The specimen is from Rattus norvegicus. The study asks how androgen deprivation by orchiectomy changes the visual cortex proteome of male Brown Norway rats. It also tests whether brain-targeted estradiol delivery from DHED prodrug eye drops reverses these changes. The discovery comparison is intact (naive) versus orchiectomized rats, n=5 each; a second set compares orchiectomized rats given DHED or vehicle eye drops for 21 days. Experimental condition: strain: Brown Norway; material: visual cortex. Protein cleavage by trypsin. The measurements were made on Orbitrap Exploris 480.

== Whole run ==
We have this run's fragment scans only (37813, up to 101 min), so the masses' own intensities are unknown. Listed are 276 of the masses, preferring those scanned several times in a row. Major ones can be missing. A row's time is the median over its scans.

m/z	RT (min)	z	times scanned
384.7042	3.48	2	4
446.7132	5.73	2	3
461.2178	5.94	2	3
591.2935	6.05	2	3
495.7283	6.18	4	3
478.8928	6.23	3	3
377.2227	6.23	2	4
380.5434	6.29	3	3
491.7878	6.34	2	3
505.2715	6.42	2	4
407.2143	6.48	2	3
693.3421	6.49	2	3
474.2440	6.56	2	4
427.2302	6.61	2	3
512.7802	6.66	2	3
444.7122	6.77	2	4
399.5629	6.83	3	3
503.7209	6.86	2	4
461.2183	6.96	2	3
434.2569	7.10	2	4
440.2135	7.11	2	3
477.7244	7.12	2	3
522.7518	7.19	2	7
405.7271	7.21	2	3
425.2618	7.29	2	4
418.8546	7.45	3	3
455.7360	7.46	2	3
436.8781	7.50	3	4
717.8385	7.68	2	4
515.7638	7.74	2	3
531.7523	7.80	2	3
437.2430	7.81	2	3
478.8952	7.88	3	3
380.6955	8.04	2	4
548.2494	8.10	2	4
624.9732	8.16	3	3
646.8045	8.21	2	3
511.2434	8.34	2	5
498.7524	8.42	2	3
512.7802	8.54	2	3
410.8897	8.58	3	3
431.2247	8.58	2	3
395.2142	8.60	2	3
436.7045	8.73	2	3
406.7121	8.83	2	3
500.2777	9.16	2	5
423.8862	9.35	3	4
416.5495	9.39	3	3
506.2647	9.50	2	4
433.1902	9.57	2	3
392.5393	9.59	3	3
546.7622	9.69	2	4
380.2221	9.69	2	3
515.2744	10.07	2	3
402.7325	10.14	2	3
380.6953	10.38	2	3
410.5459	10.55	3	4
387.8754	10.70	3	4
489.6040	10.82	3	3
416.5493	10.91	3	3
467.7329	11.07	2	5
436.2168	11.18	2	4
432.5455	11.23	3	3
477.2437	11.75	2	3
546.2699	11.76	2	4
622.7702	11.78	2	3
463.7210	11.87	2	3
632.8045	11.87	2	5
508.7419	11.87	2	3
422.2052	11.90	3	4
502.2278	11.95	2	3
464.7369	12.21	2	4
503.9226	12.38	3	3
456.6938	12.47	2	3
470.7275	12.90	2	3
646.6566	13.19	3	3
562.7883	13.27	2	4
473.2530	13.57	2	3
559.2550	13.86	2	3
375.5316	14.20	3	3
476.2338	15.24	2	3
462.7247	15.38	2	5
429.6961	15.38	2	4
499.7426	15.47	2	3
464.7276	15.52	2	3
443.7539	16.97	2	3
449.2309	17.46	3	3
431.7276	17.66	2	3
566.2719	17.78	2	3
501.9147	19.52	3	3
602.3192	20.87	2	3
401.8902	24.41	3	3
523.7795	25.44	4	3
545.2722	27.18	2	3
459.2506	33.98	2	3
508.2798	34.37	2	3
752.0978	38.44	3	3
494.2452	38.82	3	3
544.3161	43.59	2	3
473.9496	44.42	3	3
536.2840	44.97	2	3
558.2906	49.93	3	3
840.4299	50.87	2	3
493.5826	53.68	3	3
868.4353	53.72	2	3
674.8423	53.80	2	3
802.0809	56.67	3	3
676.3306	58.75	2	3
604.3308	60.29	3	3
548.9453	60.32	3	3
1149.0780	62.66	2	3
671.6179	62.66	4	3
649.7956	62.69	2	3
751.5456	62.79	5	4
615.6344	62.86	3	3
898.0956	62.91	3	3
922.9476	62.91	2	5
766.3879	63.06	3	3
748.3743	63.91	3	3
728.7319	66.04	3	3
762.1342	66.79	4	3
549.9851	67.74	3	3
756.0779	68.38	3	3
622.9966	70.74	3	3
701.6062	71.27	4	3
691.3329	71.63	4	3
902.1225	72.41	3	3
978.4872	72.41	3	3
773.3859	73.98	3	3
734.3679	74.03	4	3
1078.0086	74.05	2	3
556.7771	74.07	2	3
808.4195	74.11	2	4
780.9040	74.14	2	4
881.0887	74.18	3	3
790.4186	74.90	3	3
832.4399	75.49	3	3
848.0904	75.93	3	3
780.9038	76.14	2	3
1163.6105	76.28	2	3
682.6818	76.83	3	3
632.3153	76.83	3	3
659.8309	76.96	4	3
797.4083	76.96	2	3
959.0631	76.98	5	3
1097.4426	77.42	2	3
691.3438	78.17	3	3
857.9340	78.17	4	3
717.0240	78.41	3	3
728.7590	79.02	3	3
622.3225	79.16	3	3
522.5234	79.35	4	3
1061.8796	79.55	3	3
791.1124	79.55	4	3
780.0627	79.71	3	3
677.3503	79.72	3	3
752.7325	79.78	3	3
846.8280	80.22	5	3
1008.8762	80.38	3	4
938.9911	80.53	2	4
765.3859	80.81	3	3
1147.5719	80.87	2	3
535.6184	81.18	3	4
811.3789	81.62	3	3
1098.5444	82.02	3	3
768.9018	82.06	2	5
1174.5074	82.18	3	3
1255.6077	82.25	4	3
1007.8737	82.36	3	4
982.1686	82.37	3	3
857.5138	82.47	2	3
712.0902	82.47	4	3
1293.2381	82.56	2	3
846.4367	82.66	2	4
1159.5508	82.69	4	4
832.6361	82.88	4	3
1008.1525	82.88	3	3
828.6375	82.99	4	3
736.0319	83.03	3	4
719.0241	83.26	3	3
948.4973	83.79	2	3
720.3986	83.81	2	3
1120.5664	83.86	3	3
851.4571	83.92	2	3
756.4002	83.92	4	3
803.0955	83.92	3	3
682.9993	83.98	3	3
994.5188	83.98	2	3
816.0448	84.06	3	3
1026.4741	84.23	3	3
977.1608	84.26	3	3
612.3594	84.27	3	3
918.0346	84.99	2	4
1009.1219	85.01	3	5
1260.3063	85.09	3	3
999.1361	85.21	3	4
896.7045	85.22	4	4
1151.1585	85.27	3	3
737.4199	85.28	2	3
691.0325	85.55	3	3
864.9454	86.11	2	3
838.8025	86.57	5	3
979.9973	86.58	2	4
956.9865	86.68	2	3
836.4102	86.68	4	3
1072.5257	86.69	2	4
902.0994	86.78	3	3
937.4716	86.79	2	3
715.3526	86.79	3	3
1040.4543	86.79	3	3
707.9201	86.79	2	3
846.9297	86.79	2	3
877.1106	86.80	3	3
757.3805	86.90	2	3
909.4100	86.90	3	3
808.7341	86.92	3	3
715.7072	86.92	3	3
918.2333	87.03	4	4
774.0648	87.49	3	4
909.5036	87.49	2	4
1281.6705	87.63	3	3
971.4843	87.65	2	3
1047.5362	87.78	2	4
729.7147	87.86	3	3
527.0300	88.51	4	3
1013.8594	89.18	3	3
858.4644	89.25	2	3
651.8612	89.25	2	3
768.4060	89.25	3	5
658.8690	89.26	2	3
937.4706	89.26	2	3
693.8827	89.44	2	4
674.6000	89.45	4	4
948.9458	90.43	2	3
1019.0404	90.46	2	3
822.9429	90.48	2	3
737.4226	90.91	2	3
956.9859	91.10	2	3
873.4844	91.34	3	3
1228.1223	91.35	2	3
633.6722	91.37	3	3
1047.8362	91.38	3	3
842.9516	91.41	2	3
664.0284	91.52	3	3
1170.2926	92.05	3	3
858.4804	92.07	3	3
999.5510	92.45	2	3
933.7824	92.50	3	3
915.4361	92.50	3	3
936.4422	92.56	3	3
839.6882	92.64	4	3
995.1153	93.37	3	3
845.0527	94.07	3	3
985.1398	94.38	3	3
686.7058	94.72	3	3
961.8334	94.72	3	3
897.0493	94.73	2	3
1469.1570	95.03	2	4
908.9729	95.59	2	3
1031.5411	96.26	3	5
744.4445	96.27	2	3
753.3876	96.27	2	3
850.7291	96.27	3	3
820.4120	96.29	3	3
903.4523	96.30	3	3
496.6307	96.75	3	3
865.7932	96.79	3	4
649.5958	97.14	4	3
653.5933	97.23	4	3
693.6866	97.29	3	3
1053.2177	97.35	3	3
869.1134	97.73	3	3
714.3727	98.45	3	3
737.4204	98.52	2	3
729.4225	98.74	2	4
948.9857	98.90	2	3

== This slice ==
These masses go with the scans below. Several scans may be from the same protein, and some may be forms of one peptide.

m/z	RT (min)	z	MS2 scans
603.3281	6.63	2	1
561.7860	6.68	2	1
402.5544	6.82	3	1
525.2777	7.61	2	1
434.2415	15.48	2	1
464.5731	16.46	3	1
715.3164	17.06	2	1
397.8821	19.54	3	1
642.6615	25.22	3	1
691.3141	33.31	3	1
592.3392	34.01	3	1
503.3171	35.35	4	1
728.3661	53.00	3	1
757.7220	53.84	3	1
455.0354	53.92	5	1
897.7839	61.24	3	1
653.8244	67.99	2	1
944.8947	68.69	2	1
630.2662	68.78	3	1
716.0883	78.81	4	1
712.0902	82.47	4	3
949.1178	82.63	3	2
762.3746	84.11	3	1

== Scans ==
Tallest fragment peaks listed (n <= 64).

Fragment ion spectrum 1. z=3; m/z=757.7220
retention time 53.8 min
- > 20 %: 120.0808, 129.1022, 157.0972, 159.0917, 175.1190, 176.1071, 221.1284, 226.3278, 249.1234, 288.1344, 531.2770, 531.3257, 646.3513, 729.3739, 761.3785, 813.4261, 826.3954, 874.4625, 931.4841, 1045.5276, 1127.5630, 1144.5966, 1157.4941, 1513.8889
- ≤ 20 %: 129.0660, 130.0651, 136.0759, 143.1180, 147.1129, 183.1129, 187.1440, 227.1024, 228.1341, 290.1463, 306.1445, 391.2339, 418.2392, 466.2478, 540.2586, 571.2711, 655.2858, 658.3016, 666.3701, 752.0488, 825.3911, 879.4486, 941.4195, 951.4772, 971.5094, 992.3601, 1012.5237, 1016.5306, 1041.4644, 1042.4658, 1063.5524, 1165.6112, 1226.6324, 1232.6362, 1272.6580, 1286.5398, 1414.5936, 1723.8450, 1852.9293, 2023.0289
Leading candidate: FTGIKHEWQVNGLDDIKDR
Reliability: very strong, 99%
Assignments: y9 (1045.53), F immonium (120.08), y8 (931.48), y6 (761.38), y1 (175.12), a2 (221.13), b9 (1127.56), y10 (1144.60), y5 (646.35), y4 (531.33), b2 (249.12), W immonium (159.09), b3-H2O (288.13), b7 (813.43), y7 (874.46), y3 (418.24), y17 (2023.03), b10 (1226.63), b6-H2O (666.37), y8²⁺ (466.25), b3 (306.14), y11 (1272.66), prec-NH3³⁺ (752.05), y2 (290.15), y15 (1852.93)
Another precursor seems to contribute: VGAEDTDGIDMAYR, 2+, precursor 756.83. Ions: b2 (157.10), b3 (228.13), y4 (540.26), y5 (655.29), y7 (825.39), y9 (1041.46)

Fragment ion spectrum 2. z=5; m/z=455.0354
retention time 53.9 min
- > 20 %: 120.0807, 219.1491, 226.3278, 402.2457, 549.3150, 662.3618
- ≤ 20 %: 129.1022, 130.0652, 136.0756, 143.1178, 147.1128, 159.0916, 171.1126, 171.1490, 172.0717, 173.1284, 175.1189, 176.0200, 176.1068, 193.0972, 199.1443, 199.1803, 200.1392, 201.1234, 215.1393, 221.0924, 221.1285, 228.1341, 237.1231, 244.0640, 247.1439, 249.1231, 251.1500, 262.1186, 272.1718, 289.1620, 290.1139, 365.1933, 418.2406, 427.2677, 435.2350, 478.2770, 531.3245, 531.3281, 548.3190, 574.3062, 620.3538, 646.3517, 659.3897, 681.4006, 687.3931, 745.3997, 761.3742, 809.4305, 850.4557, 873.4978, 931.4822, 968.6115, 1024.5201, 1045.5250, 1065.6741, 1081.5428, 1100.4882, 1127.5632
Same neutral mass as scan 1, at another charge and at about the same time. Recurring here: that scan's b9, y1, y3, y4, y5, y6, y8 and y9.
Leading candidate: FTGIKHEWQVNGLDDIKDR
Reliability: very strong, 99%
Assignments: F immonium (120.08), y1 (175.12), y6 (761.37), a2 (221.13), W immonium (159.09), y3 (418.24), y8 (931.48), y5 (646.35), y4 (531.32), b9 (1127.56), y9 (1045.53), b2 (249.12)
Another precursor seems to contribute: VFNLYPR, 2+, precursor 454.75. Ions: b2 (247.14), y2 (272.17), y3 (435.24), y4 (548.32), y5 (662.36), y6 (809.43)

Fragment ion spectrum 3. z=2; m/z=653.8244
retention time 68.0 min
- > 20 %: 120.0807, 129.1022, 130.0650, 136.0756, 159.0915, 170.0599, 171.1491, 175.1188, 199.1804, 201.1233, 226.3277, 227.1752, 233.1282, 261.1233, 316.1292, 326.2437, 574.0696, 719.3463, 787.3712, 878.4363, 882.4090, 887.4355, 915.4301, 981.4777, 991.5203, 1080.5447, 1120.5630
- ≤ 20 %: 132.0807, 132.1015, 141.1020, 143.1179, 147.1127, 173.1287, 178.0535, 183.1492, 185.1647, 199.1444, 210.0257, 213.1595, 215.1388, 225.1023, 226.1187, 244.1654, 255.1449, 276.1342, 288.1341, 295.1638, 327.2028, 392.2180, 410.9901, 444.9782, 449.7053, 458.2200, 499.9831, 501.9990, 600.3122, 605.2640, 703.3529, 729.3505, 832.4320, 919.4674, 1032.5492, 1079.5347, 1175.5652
Leading candidate: WELSRDQPYL
Reliability: very strong, 99%
Assignments: W immonium (159.09), y8 (991.52), Y immonium (136.08), b7 (915.43), y9 (1120.56), y7 (878.44), b2 (316.13), a7 (887.44), b6 (787.37), a2 (288.13), b7-NH3²⁺ (449.71), y3 (392.22), y2 (295.16), b7²⁺ (458.22), y1 (132.10)

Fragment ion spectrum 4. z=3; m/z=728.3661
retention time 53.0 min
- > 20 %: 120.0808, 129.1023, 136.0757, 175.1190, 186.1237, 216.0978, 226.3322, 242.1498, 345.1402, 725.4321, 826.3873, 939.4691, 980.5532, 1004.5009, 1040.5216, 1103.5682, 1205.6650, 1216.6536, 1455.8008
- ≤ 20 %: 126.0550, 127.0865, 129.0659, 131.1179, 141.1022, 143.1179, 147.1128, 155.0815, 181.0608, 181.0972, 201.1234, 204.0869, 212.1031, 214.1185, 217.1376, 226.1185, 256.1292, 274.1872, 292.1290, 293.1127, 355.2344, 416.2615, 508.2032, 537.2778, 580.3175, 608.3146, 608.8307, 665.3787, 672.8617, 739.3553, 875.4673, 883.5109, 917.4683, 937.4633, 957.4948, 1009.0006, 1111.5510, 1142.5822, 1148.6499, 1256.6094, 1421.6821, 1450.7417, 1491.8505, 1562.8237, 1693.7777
Leading candidate: SQEYLLDEGPAPGTPPKEVR
Reliability: strong, 90%
Assignments: y9 (980.55), y6 (725.43), b2 (216.10), Y immonium (136.08), y1 (175.12), b3 (345.14), y12 (1205.67), y11 (1148.65), y2 (274.19), y15 (1562.82), internal GPA (226.12), b4 (508.20), internal PGT (256.13)

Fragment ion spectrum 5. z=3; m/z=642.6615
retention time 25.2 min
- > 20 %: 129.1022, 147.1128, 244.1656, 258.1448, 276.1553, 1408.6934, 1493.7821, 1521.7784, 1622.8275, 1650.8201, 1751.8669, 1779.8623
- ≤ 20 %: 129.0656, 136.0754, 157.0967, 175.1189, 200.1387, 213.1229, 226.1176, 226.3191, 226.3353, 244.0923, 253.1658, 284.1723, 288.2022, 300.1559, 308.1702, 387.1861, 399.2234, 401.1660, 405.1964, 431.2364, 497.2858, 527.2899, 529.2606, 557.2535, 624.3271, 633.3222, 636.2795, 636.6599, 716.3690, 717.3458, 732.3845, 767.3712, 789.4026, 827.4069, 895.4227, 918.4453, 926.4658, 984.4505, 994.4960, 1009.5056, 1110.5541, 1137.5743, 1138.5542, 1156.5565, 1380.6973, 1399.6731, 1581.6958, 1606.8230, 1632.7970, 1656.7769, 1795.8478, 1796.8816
Leading candidate: IRQEDGQGPRPSSIEEK
Reliability: very strong, 99%
Assignments: b15 (1650.82), y1-H2O (129.10), y1 (147.11), b16 (1779.86), y2-H2O (258.14), a14 (1493.78), a15 (1622.83), y2 (276.16), b13 (1408.69), b14 (1521.78), a16 (1751.87), prec-H2O³⁺ (636.66), b2-NH3 (253.17), y3-H2O (387.19), a13 (1380.70), b7 (827.41), b10 (1137.57), y7 (789.40), y15 (1656.78), y3 (405.20), y16-NH3 (1795.85), b4 (527.29), b15-H2O (1632.80), y13 (1399.67)

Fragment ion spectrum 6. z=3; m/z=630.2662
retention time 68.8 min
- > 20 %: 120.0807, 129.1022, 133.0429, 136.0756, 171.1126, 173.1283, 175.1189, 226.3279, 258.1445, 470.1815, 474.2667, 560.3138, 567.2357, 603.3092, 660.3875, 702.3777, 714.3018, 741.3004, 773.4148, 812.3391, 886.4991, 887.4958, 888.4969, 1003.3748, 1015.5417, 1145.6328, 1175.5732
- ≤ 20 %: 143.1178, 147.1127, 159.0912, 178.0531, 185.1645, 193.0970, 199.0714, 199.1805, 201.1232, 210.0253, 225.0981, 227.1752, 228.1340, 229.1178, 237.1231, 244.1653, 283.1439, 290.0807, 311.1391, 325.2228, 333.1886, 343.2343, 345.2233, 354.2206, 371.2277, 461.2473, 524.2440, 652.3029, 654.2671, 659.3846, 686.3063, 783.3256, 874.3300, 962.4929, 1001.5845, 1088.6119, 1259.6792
Leading candidate: YFVQGMGYMASSC(cam)MTR
Reliability: strong, 90%
Assignments: Y immonium (136.08), F immonium (120.08), y1 (175.12), y4 (567.24), C(cam) immonium (133.04), y7 (812.34), y6 (741.30), y5 (654.27), a2 (283.14), b2 (311.14)
Another precursor seems to contribute: HSMNPFC(cam)EIAVEEAVR, 3+, precursor 630.29. Ions: b2 (225.10), y3 (345.22), b4 (470.18), y4 (474.27), y5 (603.31), y6 (702.38), b6 (714.30), y7 (773.41), b7 (874.33), y8 (886.50), b8 (1003.37), y9 (1015.54), y10 (1175.57)

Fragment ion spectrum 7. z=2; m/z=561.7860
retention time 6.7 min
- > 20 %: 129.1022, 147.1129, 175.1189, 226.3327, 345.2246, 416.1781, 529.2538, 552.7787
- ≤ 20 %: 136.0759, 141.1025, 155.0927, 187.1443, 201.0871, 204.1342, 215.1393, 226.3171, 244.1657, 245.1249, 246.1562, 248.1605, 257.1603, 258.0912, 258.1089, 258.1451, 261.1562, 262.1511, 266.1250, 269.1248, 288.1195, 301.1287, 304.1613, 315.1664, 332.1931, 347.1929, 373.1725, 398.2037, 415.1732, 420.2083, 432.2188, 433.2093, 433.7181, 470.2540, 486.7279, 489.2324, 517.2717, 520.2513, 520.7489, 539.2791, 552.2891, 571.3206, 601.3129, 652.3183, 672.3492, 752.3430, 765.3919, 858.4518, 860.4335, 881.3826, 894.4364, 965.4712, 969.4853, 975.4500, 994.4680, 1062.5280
Leading candidate: KLESSSASEGK
Reliability: very strong, 99%
Assignments: y1-H2O (129.10), prec-H2O²⁺ (552.78), y1 (147.11), y9 (881.38), y10 (994.47), y2 (204.13), y8 (752.34), y3-H2O (315.17), y4 (420.21)

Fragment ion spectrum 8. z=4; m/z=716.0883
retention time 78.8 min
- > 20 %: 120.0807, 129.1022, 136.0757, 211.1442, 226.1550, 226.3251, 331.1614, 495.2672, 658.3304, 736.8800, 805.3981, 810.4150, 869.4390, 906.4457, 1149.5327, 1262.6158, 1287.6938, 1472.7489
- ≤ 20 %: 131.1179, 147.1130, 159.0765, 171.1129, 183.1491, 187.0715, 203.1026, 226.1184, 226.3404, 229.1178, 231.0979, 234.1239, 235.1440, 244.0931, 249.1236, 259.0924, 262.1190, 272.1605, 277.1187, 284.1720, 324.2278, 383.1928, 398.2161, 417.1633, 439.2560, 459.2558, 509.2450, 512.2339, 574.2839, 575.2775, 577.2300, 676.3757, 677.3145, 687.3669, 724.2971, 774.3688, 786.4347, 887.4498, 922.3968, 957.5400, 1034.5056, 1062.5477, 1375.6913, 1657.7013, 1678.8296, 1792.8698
Leading candidate: GEM(ox)DKFPTFNFEDPKFEVLDKPQS
Reliability: very strong, 99%
Assignments: F immonium (120.08), y3 (331.16), y11 (1287.69), a2 (159.08), y6 (687.37), b6 (724.30), b2 (187.07), y9 (1062.55), y14 (1678.83), y5 (574.28), y4 (459.26), y7 (786.43), y15 (1792.87), b8 (922.40), b5 (577.23)
Another precursor seems to contribute: LGTEEFPLIDQTFYPNHK, 3+, precursor 717.02. Ions: y1 (147.11), b2 (171.11), b3 (272.16), y2 (284.17), y3 (398.22), y4 (495.27), y5 (658.33), b6 (677.31), b7 (774.37), y6 (805.40), b8 (887.45), y7 (906.45), y8 (1034.51), y9 (1149.53), y10 (1262.62), y11 (1375.69), y12 (1472.75)

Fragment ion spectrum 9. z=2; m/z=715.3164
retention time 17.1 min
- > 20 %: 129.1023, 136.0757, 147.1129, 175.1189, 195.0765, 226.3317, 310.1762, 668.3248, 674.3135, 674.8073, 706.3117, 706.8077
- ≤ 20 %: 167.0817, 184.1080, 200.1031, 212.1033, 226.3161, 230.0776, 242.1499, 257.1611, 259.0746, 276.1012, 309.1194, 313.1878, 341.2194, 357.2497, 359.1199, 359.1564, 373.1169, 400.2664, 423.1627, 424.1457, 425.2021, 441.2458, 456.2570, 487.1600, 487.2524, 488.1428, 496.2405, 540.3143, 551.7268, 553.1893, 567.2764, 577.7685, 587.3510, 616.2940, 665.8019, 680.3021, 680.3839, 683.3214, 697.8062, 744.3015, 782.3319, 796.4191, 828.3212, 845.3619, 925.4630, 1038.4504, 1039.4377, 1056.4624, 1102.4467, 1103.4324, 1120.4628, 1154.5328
Leading candidate: QM(ox)NDEKTAADYK
Reliability: very strong, 99%
Assignments: y2 (310.18), y1-H2O (129.10), y1 (147.11), prec-NH3²⁺ (706.81), prec-H2O²⁺ (706.31), Y immonium (136.08), y6 (668.32), y10 (1154.53), b10-NH3 (1103.43), y7 (796.42), b2-NH3 (259.07), y5 (567.28), y3 (425.20), b4-NH3 (488.14), y4 (496.24), y8 (925.46), b2 (276.10), b3-NH3 (373.12), internal TAAD (359.16), b4-H2O (487.16), b10-H2O (1102.45), b2-CH4SO (212.10), internal ND (230.08), b6-H2O (744.30), internal NDE (359.12), b10 (1120.46), b10-H2O²⁺ (551.73), b10-CH4SO (1056.46), prec-CH4SO²⁺ (683.32), y10²⁺ (577.77)

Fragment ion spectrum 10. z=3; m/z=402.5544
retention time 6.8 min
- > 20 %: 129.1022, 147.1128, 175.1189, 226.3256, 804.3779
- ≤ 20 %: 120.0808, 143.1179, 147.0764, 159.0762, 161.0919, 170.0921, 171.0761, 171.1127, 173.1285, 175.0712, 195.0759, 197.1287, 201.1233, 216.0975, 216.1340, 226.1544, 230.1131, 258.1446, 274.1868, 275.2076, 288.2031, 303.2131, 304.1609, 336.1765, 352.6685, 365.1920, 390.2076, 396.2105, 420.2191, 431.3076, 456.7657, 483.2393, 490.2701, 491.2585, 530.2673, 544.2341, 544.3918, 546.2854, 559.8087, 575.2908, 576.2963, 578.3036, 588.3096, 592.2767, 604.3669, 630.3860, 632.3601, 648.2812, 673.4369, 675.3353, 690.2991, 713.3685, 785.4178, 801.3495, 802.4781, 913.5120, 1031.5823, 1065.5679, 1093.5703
Leading candidate: SSTQEEIKKR
Reliability: very strong, 99%
Assignments: y1 (175.12), y6 (802.48), y7-NH3 (913.51), a2 (147.08), y5 (673.44), y8 (1031.58), y3 (431.31), y2 (303.21), y4 (544.39), y7-H2O²⁺ (456.77), b2 (175.07), y9²⁺ (559.81)

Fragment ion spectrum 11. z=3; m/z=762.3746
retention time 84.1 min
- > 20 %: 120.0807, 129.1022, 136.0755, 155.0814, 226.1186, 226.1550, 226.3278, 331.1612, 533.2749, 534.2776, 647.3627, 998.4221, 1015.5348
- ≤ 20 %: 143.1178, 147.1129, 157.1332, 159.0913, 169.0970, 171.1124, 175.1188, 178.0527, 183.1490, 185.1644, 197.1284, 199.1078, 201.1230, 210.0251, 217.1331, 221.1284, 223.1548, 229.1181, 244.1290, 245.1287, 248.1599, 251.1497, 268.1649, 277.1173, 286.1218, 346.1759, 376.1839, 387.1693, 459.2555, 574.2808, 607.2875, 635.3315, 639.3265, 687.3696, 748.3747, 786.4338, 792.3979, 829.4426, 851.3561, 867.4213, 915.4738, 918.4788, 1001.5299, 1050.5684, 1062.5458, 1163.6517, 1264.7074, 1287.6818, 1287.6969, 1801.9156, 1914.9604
Compared with scan 8, this peptide measures about 576.22 Da lighter. Recurring here: that scan's y3, y4, y5, y6, y7, y9 and y11. Moved by the same mass: scan 8's b8 to 346.18 (b3 here).
Leading candidate: FPTFNFEDPKFEVLDKPQS
Reliability: very strong, 99%
Assignments: F immonium (120.08), y3 (331.16), b8 (998.42), y9 (1062.55), y6 (687.37), y11 (1287.70), a2 (217.13), y4 (459.26), b5 (607.29), y8 (915.47), y7 (786.43), b3 (346.18), y5 (574.28), internal FEV (376.18), b2 (245.13), y4-H2O²⁺ (221.13)
Another precursor seems to contribute: HLDRVDSILLTHIGDDNLPGINSMLQR, 4+, precursor 761.40. Ions: y1 (175.12), b2 (251.15), y6 (748.37), y8 (918.48), y9 (1015.53), b17 (1914.96)

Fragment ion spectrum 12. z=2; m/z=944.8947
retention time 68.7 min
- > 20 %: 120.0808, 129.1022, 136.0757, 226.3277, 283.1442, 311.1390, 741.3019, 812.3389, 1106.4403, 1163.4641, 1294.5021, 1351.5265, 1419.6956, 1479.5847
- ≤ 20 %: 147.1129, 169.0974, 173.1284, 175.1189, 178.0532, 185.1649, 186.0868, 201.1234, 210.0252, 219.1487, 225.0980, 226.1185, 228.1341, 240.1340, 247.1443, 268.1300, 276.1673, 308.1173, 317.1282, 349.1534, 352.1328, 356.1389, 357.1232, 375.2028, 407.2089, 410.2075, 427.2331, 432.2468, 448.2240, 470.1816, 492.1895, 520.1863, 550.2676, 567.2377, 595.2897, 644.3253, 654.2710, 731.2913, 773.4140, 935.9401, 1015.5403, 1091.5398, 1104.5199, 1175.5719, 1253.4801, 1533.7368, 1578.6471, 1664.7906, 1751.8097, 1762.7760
The same neutral mass as scan 6, at another charge and at about the same time. The peaks in common include that scan's b2, y1, y4, y5, y6 and y7.
Leading candidate: YFVQGMGYMASSC(cam)MTR
Reliability: very strong, 99%
Assignments: y12 (1351.53), y10 (1163.46), b2 (311.14), a2 (283.14), y7 (812.34), y13 (1479.58), Y immonium (136.08), y6 (741.30), y11 (1294.50), F immonium (120.08), y9 (1106.44), y1 (175.12), y14 (1578.65), internal VQ (228.13), y5 (654.27), y13-H2O²⁺ (731.29), b3 (410.21), y4 (567.24), internal QG (186.09), internal FV-CO (219.15), internal FVQ (375.20), internal FV (247.14), b5 (595.29), internal QGM (317.13), internal MGY (352.13), y2 (276.17), y3 (407.21)
Another precursor seems to contribute: HSMNPFC(cam)EIAVEEAVR, 2+, precursor 944.94. Ions: b2 (225.10), b3 (356.14), b4 (470.18), y7 (773.41), y9 (1015.54), y10 (1175.57), y12 (1419.70), y13 (1533.74), y15 (1751.81)

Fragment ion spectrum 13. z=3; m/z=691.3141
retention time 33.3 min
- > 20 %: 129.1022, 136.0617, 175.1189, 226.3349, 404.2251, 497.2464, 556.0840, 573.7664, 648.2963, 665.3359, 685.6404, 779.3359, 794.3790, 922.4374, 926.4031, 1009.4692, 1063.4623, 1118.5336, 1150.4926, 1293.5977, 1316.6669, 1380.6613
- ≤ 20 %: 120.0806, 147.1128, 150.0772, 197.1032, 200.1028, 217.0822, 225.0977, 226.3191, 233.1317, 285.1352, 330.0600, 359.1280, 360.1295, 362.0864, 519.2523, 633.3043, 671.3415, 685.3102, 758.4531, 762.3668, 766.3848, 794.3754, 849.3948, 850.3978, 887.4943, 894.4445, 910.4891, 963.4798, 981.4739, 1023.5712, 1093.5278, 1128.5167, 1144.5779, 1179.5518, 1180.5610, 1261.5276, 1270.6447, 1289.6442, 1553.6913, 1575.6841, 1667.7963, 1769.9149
Leading candidate: RGPGEPAEQSHFMEDGTAR
Reliability: very strong, 99%
Assignments: y8 (926.40), y7 (779.34), b10 (1009.47), y9 (1063.46), y4 (404.23), b5 (497.25), b8 (794.38), y1 (175.12), b11²⁺ (573.77), b9 (922.44), y6 (648.30), y10 (1150.49), prec-NH3³⁺ (685.64), b7 (665.34), b12 (1293.60), a10 (981.47), b11-H2O (1128.52), prec-H2O³⁺ (685.31), y5 (519.25), F immonium (120.08), b2-NH3 (197.10), y14 (1575.68), y11-NH3 (1261.53), a8 (766.38), internal SH (225.10), b14 (1553.69), a9 (894.44), internal HF (285.14)

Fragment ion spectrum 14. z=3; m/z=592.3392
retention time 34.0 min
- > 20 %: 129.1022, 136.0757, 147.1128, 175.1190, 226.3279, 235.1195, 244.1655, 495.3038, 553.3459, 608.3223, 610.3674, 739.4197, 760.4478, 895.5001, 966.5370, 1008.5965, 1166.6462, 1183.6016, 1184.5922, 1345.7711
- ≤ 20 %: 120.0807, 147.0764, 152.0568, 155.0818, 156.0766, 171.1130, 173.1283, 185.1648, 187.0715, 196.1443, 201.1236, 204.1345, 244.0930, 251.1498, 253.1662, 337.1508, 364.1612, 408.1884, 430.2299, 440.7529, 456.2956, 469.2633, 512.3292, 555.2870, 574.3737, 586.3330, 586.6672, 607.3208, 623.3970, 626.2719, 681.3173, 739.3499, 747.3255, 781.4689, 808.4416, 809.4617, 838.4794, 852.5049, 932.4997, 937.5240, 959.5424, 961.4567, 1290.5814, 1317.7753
Leading candidate: LRGPAKGEAGVEGPPLAR
Reliability: strong, 90%
Assignments: y6 (610.37), y1 (175.12), y5 (553.35), y10 (966.54), y9 (895.50), b5 (495.30), y4 (456.30), b8 (809.46), b6 (623.40), prec-H2O³⁺+i (586.67), b9²⁺ (440.75), b10²⁺ (469.26), prec-H2O³⁺ (586.33), y8 (838.48), b10 (937.52), a8 (781.47), b2-NH3 (253.17)

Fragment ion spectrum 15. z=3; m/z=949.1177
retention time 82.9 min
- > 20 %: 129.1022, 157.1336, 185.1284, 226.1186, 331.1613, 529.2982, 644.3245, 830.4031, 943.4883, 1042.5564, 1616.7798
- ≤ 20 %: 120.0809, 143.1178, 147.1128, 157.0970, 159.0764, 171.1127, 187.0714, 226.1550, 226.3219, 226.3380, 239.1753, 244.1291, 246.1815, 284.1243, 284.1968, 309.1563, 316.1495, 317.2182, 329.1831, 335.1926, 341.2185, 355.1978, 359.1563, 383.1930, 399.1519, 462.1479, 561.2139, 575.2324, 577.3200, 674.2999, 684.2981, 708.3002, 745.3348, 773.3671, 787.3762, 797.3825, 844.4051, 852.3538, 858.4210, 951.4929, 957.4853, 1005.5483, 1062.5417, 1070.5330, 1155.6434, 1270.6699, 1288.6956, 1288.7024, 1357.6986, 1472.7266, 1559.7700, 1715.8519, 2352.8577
Relative to scan 8, this peptide measures about 15.99 Da lighter. Recurring here: that scan's b2, y3 and y9. Shifted by that mass: that scan's b6 to 708.30.
Leading candidate: GEMDKFPTFNFEDPKFEVLDKPQS
Reliability: weak, 60%
Assignments: y3 (331.16), y11-NH3 (1270.67), b6 (708.30), b2 (187.07), F immonium (120.08), a2 (159.08), y9 (1062.54)

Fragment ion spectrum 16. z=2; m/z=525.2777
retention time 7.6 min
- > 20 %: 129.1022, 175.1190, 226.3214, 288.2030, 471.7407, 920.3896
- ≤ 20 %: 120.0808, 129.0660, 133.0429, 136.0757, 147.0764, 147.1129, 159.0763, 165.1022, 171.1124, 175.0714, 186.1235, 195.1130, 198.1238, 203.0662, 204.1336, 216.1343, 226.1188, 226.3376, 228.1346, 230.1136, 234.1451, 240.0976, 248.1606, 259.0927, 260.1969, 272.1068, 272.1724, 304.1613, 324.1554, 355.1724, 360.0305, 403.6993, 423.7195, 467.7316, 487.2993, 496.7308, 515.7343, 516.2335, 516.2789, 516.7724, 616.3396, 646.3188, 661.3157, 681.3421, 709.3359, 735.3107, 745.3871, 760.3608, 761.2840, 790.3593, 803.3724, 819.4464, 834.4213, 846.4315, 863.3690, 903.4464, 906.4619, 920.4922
Leading candidate: KSSTQEEIK
Reliability: strong, 90%
Assignments: y1-H2O (129.10), y1 (147.11), y7 (834.42), b7 (790.36), y2 (260.20), b2-H2O (198.12), b2 (216.13), b8 (903.45), b6 (661.32)
Another precursor seems to contribute: KC(cam)NENDIR, 2+, precursor 524.75. Ions: y1 (175.12), y2 (288.20), y5 (646.32), y6 (760.36), b6 (761.28), y7 (920.39)

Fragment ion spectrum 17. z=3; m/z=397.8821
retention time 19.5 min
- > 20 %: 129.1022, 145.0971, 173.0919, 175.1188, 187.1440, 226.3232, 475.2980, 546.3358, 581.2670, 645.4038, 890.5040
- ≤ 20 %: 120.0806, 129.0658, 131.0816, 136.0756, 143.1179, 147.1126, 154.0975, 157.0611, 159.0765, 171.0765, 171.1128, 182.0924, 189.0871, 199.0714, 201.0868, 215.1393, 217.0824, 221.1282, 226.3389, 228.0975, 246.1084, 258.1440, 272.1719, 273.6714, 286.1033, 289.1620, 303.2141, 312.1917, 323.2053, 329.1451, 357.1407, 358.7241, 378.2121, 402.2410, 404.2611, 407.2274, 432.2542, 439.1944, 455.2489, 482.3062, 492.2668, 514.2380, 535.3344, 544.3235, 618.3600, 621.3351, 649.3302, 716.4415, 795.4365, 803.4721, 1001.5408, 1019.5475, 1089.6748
Leading candidate: TAESSAVAATKR
Reliability: very strong, 99%
Assignments: a2 (145.10), y5 (546.34), b2 (173.09), y6 (645.40), y4 (475.30), y1 (175.12), y9 (890.50), y7 (716.44), y8 (803.47), y3 (404.26), y6²⁺ (323.21), internal AE (201.09), internal SSA-H2O (228.10), internal AV-CO (143.12), internal SA (159.08), y8²⁺ (402.24), internal ES-H2O (199.07), internal SSA (246.11), y5²⁺ (273.67), y2 (303.21), y10-H2O (1001.54), y7²⁺ (358.72), internal ES-CO (189.09), internal AV (171.11), internal SAV (258.14), internal ES (217.08), y10 (1019.55), internal SA-CO (131.08)

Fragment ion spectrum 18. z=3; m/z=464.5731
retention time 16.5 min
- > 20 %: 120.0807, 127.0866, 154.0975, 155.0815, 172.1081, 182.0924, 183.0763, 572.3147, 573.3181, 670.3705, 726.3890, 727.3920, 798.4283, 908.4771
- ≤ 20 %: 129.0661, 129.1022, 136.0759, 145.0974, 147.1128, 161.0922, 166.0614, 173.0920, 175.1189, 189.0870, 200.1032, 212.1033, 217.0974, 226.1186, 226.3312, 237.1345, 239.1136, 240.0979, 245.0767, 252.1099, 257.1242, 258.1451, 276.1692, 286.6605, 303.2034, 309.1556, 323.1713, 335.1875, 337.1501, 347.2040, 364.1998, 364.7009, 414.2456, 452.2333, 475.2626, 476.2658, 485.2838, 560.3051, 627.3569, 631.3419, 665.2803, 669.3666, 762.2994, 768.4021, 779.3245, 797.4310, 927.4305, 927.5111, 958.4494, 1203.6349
Leading candidate: STGGHALHAGAEGVK
Reliability: strong, 90%
Assignments: y1-H2O (129.10), y1 (147.11), a2 (161.09), y13 (1203.63), b2 (189.09), y7 (631.34), y8 (768.40), y6 (560.31), y3 (303.20)
Another precursor seems to contribute: QAGPPQATR, 2+, precursor 463.25. Ions: y1 (175.12), b2 (200.10), b3 (257.12), y2 (276.17), y3 (347.20), y4 (475.26), y5 (572.31), y6 (669.37), y7 (726.39), y8 (797.43)

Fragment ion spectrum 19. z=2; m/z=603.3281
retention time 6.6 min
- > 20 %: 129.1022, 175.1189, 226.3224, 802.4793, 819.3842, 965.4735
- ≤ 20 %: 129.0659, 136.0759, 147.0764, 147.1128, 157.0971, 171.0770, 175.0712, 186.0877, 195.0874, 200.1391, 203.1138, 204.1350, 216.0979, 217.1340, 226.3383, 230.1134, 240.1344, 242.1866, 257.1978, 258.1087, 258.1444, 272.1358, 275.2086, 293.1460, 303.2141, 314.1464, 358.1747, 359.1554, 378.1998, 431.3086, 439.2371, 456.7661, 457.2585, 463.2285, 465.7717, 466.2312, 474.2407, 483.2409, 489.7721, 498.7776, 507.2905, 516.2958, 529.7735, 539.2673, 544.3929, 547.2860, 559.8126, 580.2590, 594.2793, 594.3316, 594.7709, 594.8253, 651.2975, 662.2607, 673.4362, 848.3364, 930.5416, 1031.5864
The same neutral mass as scan 10, in a different charge state and at about the same time. Recurring here: scan 10's y1, y2, y3, y4, y5, y6, y8 and y9²⁺.
Leading candidate: SSTQEEIKKR
Reliability: very strong, 99%
Assignments: y1 (175.12), y6 (802.48), y8²⁺ (516.30), y5 (673.44), y7 (930.54), y4 (544.39), y7-NH3²⁺ (457.26), y8 (1031.59), y3 (431.31), b3-H2O (258.11), b2 (175.07), y9²⁺ (559.81), y2 (303.21), a2 (147.08), y8-H2O²⁺ (507.29), y7-H2O²⁺ (456.77), y7²⁺ (465.77), internal TQE (359.16), b6 (662.26)

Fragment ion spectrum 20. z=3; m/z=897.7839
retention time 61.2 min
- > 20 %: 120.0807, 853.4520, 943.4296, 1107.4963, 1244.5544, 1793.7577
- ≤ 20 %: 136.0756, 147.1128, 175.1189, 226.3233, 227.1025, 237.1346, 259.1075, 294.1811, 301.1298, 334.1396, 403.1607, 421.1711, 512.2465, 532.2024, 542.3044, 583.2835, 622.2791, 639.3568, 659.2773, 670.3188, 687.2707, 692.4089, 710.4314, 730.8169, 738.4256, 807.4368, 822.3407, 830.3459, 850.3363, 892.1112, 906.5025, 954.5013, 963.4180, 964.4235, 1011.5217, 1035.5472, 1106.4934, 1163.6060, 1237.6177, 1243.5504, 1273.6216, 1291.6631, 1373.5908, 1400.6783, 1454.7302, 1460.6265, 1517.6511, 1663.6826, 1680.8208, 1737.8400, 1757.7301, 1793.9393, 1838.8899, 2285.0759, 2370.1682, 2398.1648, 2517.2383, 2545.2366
Leading candidate: RLASGGPVDTGPEYQQEVDRELFK
Reliability: very strong, 99%
Assignments: b9 (853.45), F immonium (120.08), b11 (1011.52), y1 (147.11), Y immonium (136.08), b13 (1237.62), b8 (738.43), y2 (294.18), b6 (542.30), y9 (1163.61), b10 (954.50), b22 (2398.16), y5 (692.41), internal EYQ-H2O (403.16), y11 (1454.73), prec-NH3³⁺ (892.11), y8 (1035.55), y10 (1291.66), y13 (1680.82), b23 (2545.24), b21 (2285.08), y15 (1838.89), y7 (906.50), internal EYQ (421.17), a22 (2370.17), y14 (1737.84), a8 (710.43), b14 (1400.68), y23-H2O (2517.24), y6 (807.44), b7 (639.36)

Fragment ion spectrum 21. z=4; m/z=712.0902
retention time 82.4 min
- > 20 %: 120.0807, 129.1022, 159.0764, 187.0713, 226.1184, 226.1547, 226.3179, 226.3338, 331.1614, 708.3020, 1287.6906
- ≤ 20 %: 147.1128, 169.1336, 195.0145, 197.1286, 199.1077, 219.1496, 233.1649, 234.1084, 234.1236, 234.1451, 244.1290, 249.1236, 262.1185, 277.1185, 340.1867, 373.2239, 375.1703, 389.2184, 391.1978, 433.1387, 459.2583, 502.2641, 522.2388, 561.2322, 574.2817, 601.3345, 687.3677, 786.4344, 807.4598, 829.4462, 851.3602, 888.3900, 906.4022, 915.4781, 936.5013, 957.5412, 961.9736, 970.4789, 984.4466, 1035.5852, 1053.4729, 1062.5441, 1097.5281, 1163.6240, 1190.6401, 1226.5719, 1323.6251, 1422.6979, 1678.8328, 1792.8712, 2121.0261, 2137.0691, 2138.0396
Against scan 8, this peptide measures about 15.99 Da lighter. Shared peaks include scan 8's y4, y5, y6, y7, y9, y11, y14 and y15. Shifted by that mass: that scan's b5 to 561.23, b6 to 708.30, b8 to 906.40.
Leading candidate: GEMDKFPTFNFEDPKFEVLDKPQS
Reliability: very strong, 99%
Assignments: F immonium (120.08), y3 (331.16), a2 (159.08), y11 (1287.69), b2 (187.07), internal PQ (226.12), internal PK (226.15), b6 (708.30), y6 (687.37), y5 (574.28), internal DK (244.13), y9 (1062.54), y4 (459.26), internal MDKF (522.24), b8-H2O (888.39), y14 (1678.83), internal PKFEV (601.33), internal FN (262.12), internal FE (277.12), y7 (786.43), internal PKFE (502.26), y8 (915.48), internal FN-CO (234.12), b8 (906.40), internal PT (199.11), y18 (2138.04), internal MDK (375.17), internal TF (249.12), b5 (561.23), internal DKF (391.20), b9 (1053.47), y2 (234.11), y15 (1792.87), y10 (1190.64), y18-NH3 (2121.03), internal KFP (373.22), b4 (433.14), y16²⁺ (970.48)

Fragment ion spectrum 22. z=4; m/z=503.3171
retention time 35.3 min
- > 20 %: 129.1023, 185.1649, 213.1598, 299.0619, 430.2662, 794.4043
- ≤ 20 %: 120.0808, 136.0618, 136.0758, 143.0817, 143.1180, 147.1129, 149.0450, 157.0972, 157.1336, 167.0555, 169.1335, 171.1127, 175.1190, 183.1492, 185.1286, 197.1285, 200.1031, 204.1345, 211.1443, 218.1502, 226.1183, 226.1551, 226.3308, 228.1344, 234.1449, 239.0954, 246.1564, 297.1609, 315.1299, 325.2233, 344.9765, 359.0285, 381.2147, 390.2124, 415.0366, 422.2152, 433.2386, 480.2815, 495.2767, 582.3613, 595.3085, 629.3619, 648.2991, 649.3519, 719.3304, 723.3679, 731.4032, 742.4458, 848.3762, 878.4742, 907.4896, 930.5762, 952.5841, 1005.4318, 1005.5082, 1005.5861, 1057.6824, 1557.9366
Leading candidate: KPVKPPVSPKPILAQPVSK
Reliability: strong, 90%
Assignments: y1-H2O (129.10), y4 (430.27), y1 (147.11), y2 (234.14), y15 (1557.94), y6 (629.36), y7 (742.45), b2 (226.16), y9 (952.58), b3 (325.22), b9 (930.58)

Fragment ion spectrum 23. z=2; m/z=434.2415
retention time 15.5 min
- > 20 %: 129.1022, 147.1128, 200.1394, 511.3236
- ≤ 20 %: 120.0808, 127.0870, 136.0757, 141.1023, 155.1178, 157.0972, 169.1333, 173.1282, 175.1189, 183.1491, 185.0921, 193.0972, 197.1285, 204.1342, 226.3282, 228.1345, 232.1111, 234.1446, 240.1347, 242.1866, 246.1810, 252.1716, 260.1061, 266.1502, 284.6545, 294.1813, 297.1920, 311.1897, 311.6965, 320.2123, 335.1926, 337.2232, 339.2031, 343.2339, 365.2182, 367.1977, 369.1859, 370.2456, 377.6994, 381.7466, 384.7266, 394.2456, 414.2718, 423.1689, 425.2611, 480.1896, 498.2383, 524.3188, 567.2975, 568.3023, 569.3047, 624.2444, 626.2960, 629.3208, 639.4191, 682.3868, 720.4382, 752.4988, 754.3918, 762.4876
Leading candidate: LKQMYGK
Reliability: very strong, 99%
Assignments: y1-H2O (129.10), y1 (147.11), y5 (626.30), y3 (367.20), y2 (204.13), Y immonium (136.08), y4 (498.24), y6 (754.39), y6²⁺ (377.70), b2 (242.19), y6-NH3²⁺ (369.19), b3 (370.25)
Another precursor seems to contribute: NLKPAPVK, 2+, precursor 433.78. Ions: b2 (228.13), y2 (246.18), y3 (343.23), y4 (414.27), y5 (511.32), b5 (524.32), y6 (639.42), b7 (720.44), y7 (752.50)

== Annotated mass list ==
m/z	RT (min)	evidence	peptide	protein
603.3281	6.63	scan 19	SSTQEEIKKR	Cfl2
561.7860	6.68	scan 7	KLESSSASEGK	Caskin1
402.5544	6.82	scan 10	SSTQEEIKKR	Cfl2
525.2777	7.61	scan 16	KSSTQEEIK	Cfl2
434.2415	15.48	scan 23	LKQMYGK	Atp5pf
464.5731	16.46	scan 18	STGGHALHAGAEGVK	Caskin1
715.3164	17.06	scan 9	QM(ox)NDEKTAADYK	Nedd8
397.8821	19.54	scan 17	TAESSAVAATKR	Ndufa7
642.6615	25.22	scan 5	IRQEDGQGPRPSSIEEK	Caskin1
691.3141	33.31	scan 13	RGPGEPAEQSHFMEDGTAR	Caskin1
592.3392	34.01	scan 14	LRGPAKGEAGVEGPPLAR	Caskin1
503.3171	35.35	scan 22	KPVKPPVSPKPILAQPVSK	Caskin1
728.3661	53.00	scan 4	SQEYLLDEGPAPGTPPKEVR	Caskin1
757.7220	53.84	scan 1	FTGIKHEWQVNGLDDIKDR	Cfl2
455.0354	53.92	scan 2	FTGIKHEWQVNGLDDIKDR	Cfl2
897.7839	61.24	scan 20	RLASGGPVDTGPEYQQEVDRELFK	Atp5pf
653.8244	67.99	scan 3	WELSRDQPYL	Ndufa7
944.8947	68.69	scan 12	YFVQGMGYMASSC(cam)MTR	Ndrg2
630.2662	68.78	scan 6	YFVQGMGYMASSC(cam)MTR	Ndrg2
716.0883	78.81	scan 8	GEM(ox)DKFPTFNFEDPKFEVLDKPQS	Atp5pf
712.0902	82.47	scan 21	GEMDKFPTFNFEDPKFEVLDKPQS	Atp5pf
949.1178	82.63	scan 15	GEMDKFPTFNFEDPKFEVLDKPQS (uncertain)	Atp5pf, if the peptide is right
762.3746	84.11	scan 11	FPTFNFEDPKFEVLDKPQS	Atp5pf

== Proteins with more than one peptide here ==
- Scans 1, 2, 10, 16 and 19: 3 peptides of Cofilin 2, muscle (Predicted), isoform CRA_b (Cfl2, A6HBL2). These scans cover residues 22-32 and 128-146 of its 166 residues.
- Scans 3 and 17: 2 peptides of NADH dehydrogenase [ubiquinone] 1 alpha subcomplex subunit 7 (Ndufa7, F7FE81). These scans cover residues 81-92 and 103-112 of its 112 residues.
- Scans 4, 5, 7, 13, 14, 18 and 22: 7 peptides of Caskin-1 (Caskin1, Q8VHK2). These scans cover residues 399-413, 464-474, 727-746, 1080-1098, 1101-1118, 1221-1239 and 1389-1405 of its 1430 residues.
- Scans 8, 11, 20, 21 and 23: 4 peptides of ATP synthase peripheral stalk subunit F6, mitochondrial (Atp5pf, P21571). These scans cover residues 54-108 of its 108 residues. Scan 15 may belong here too.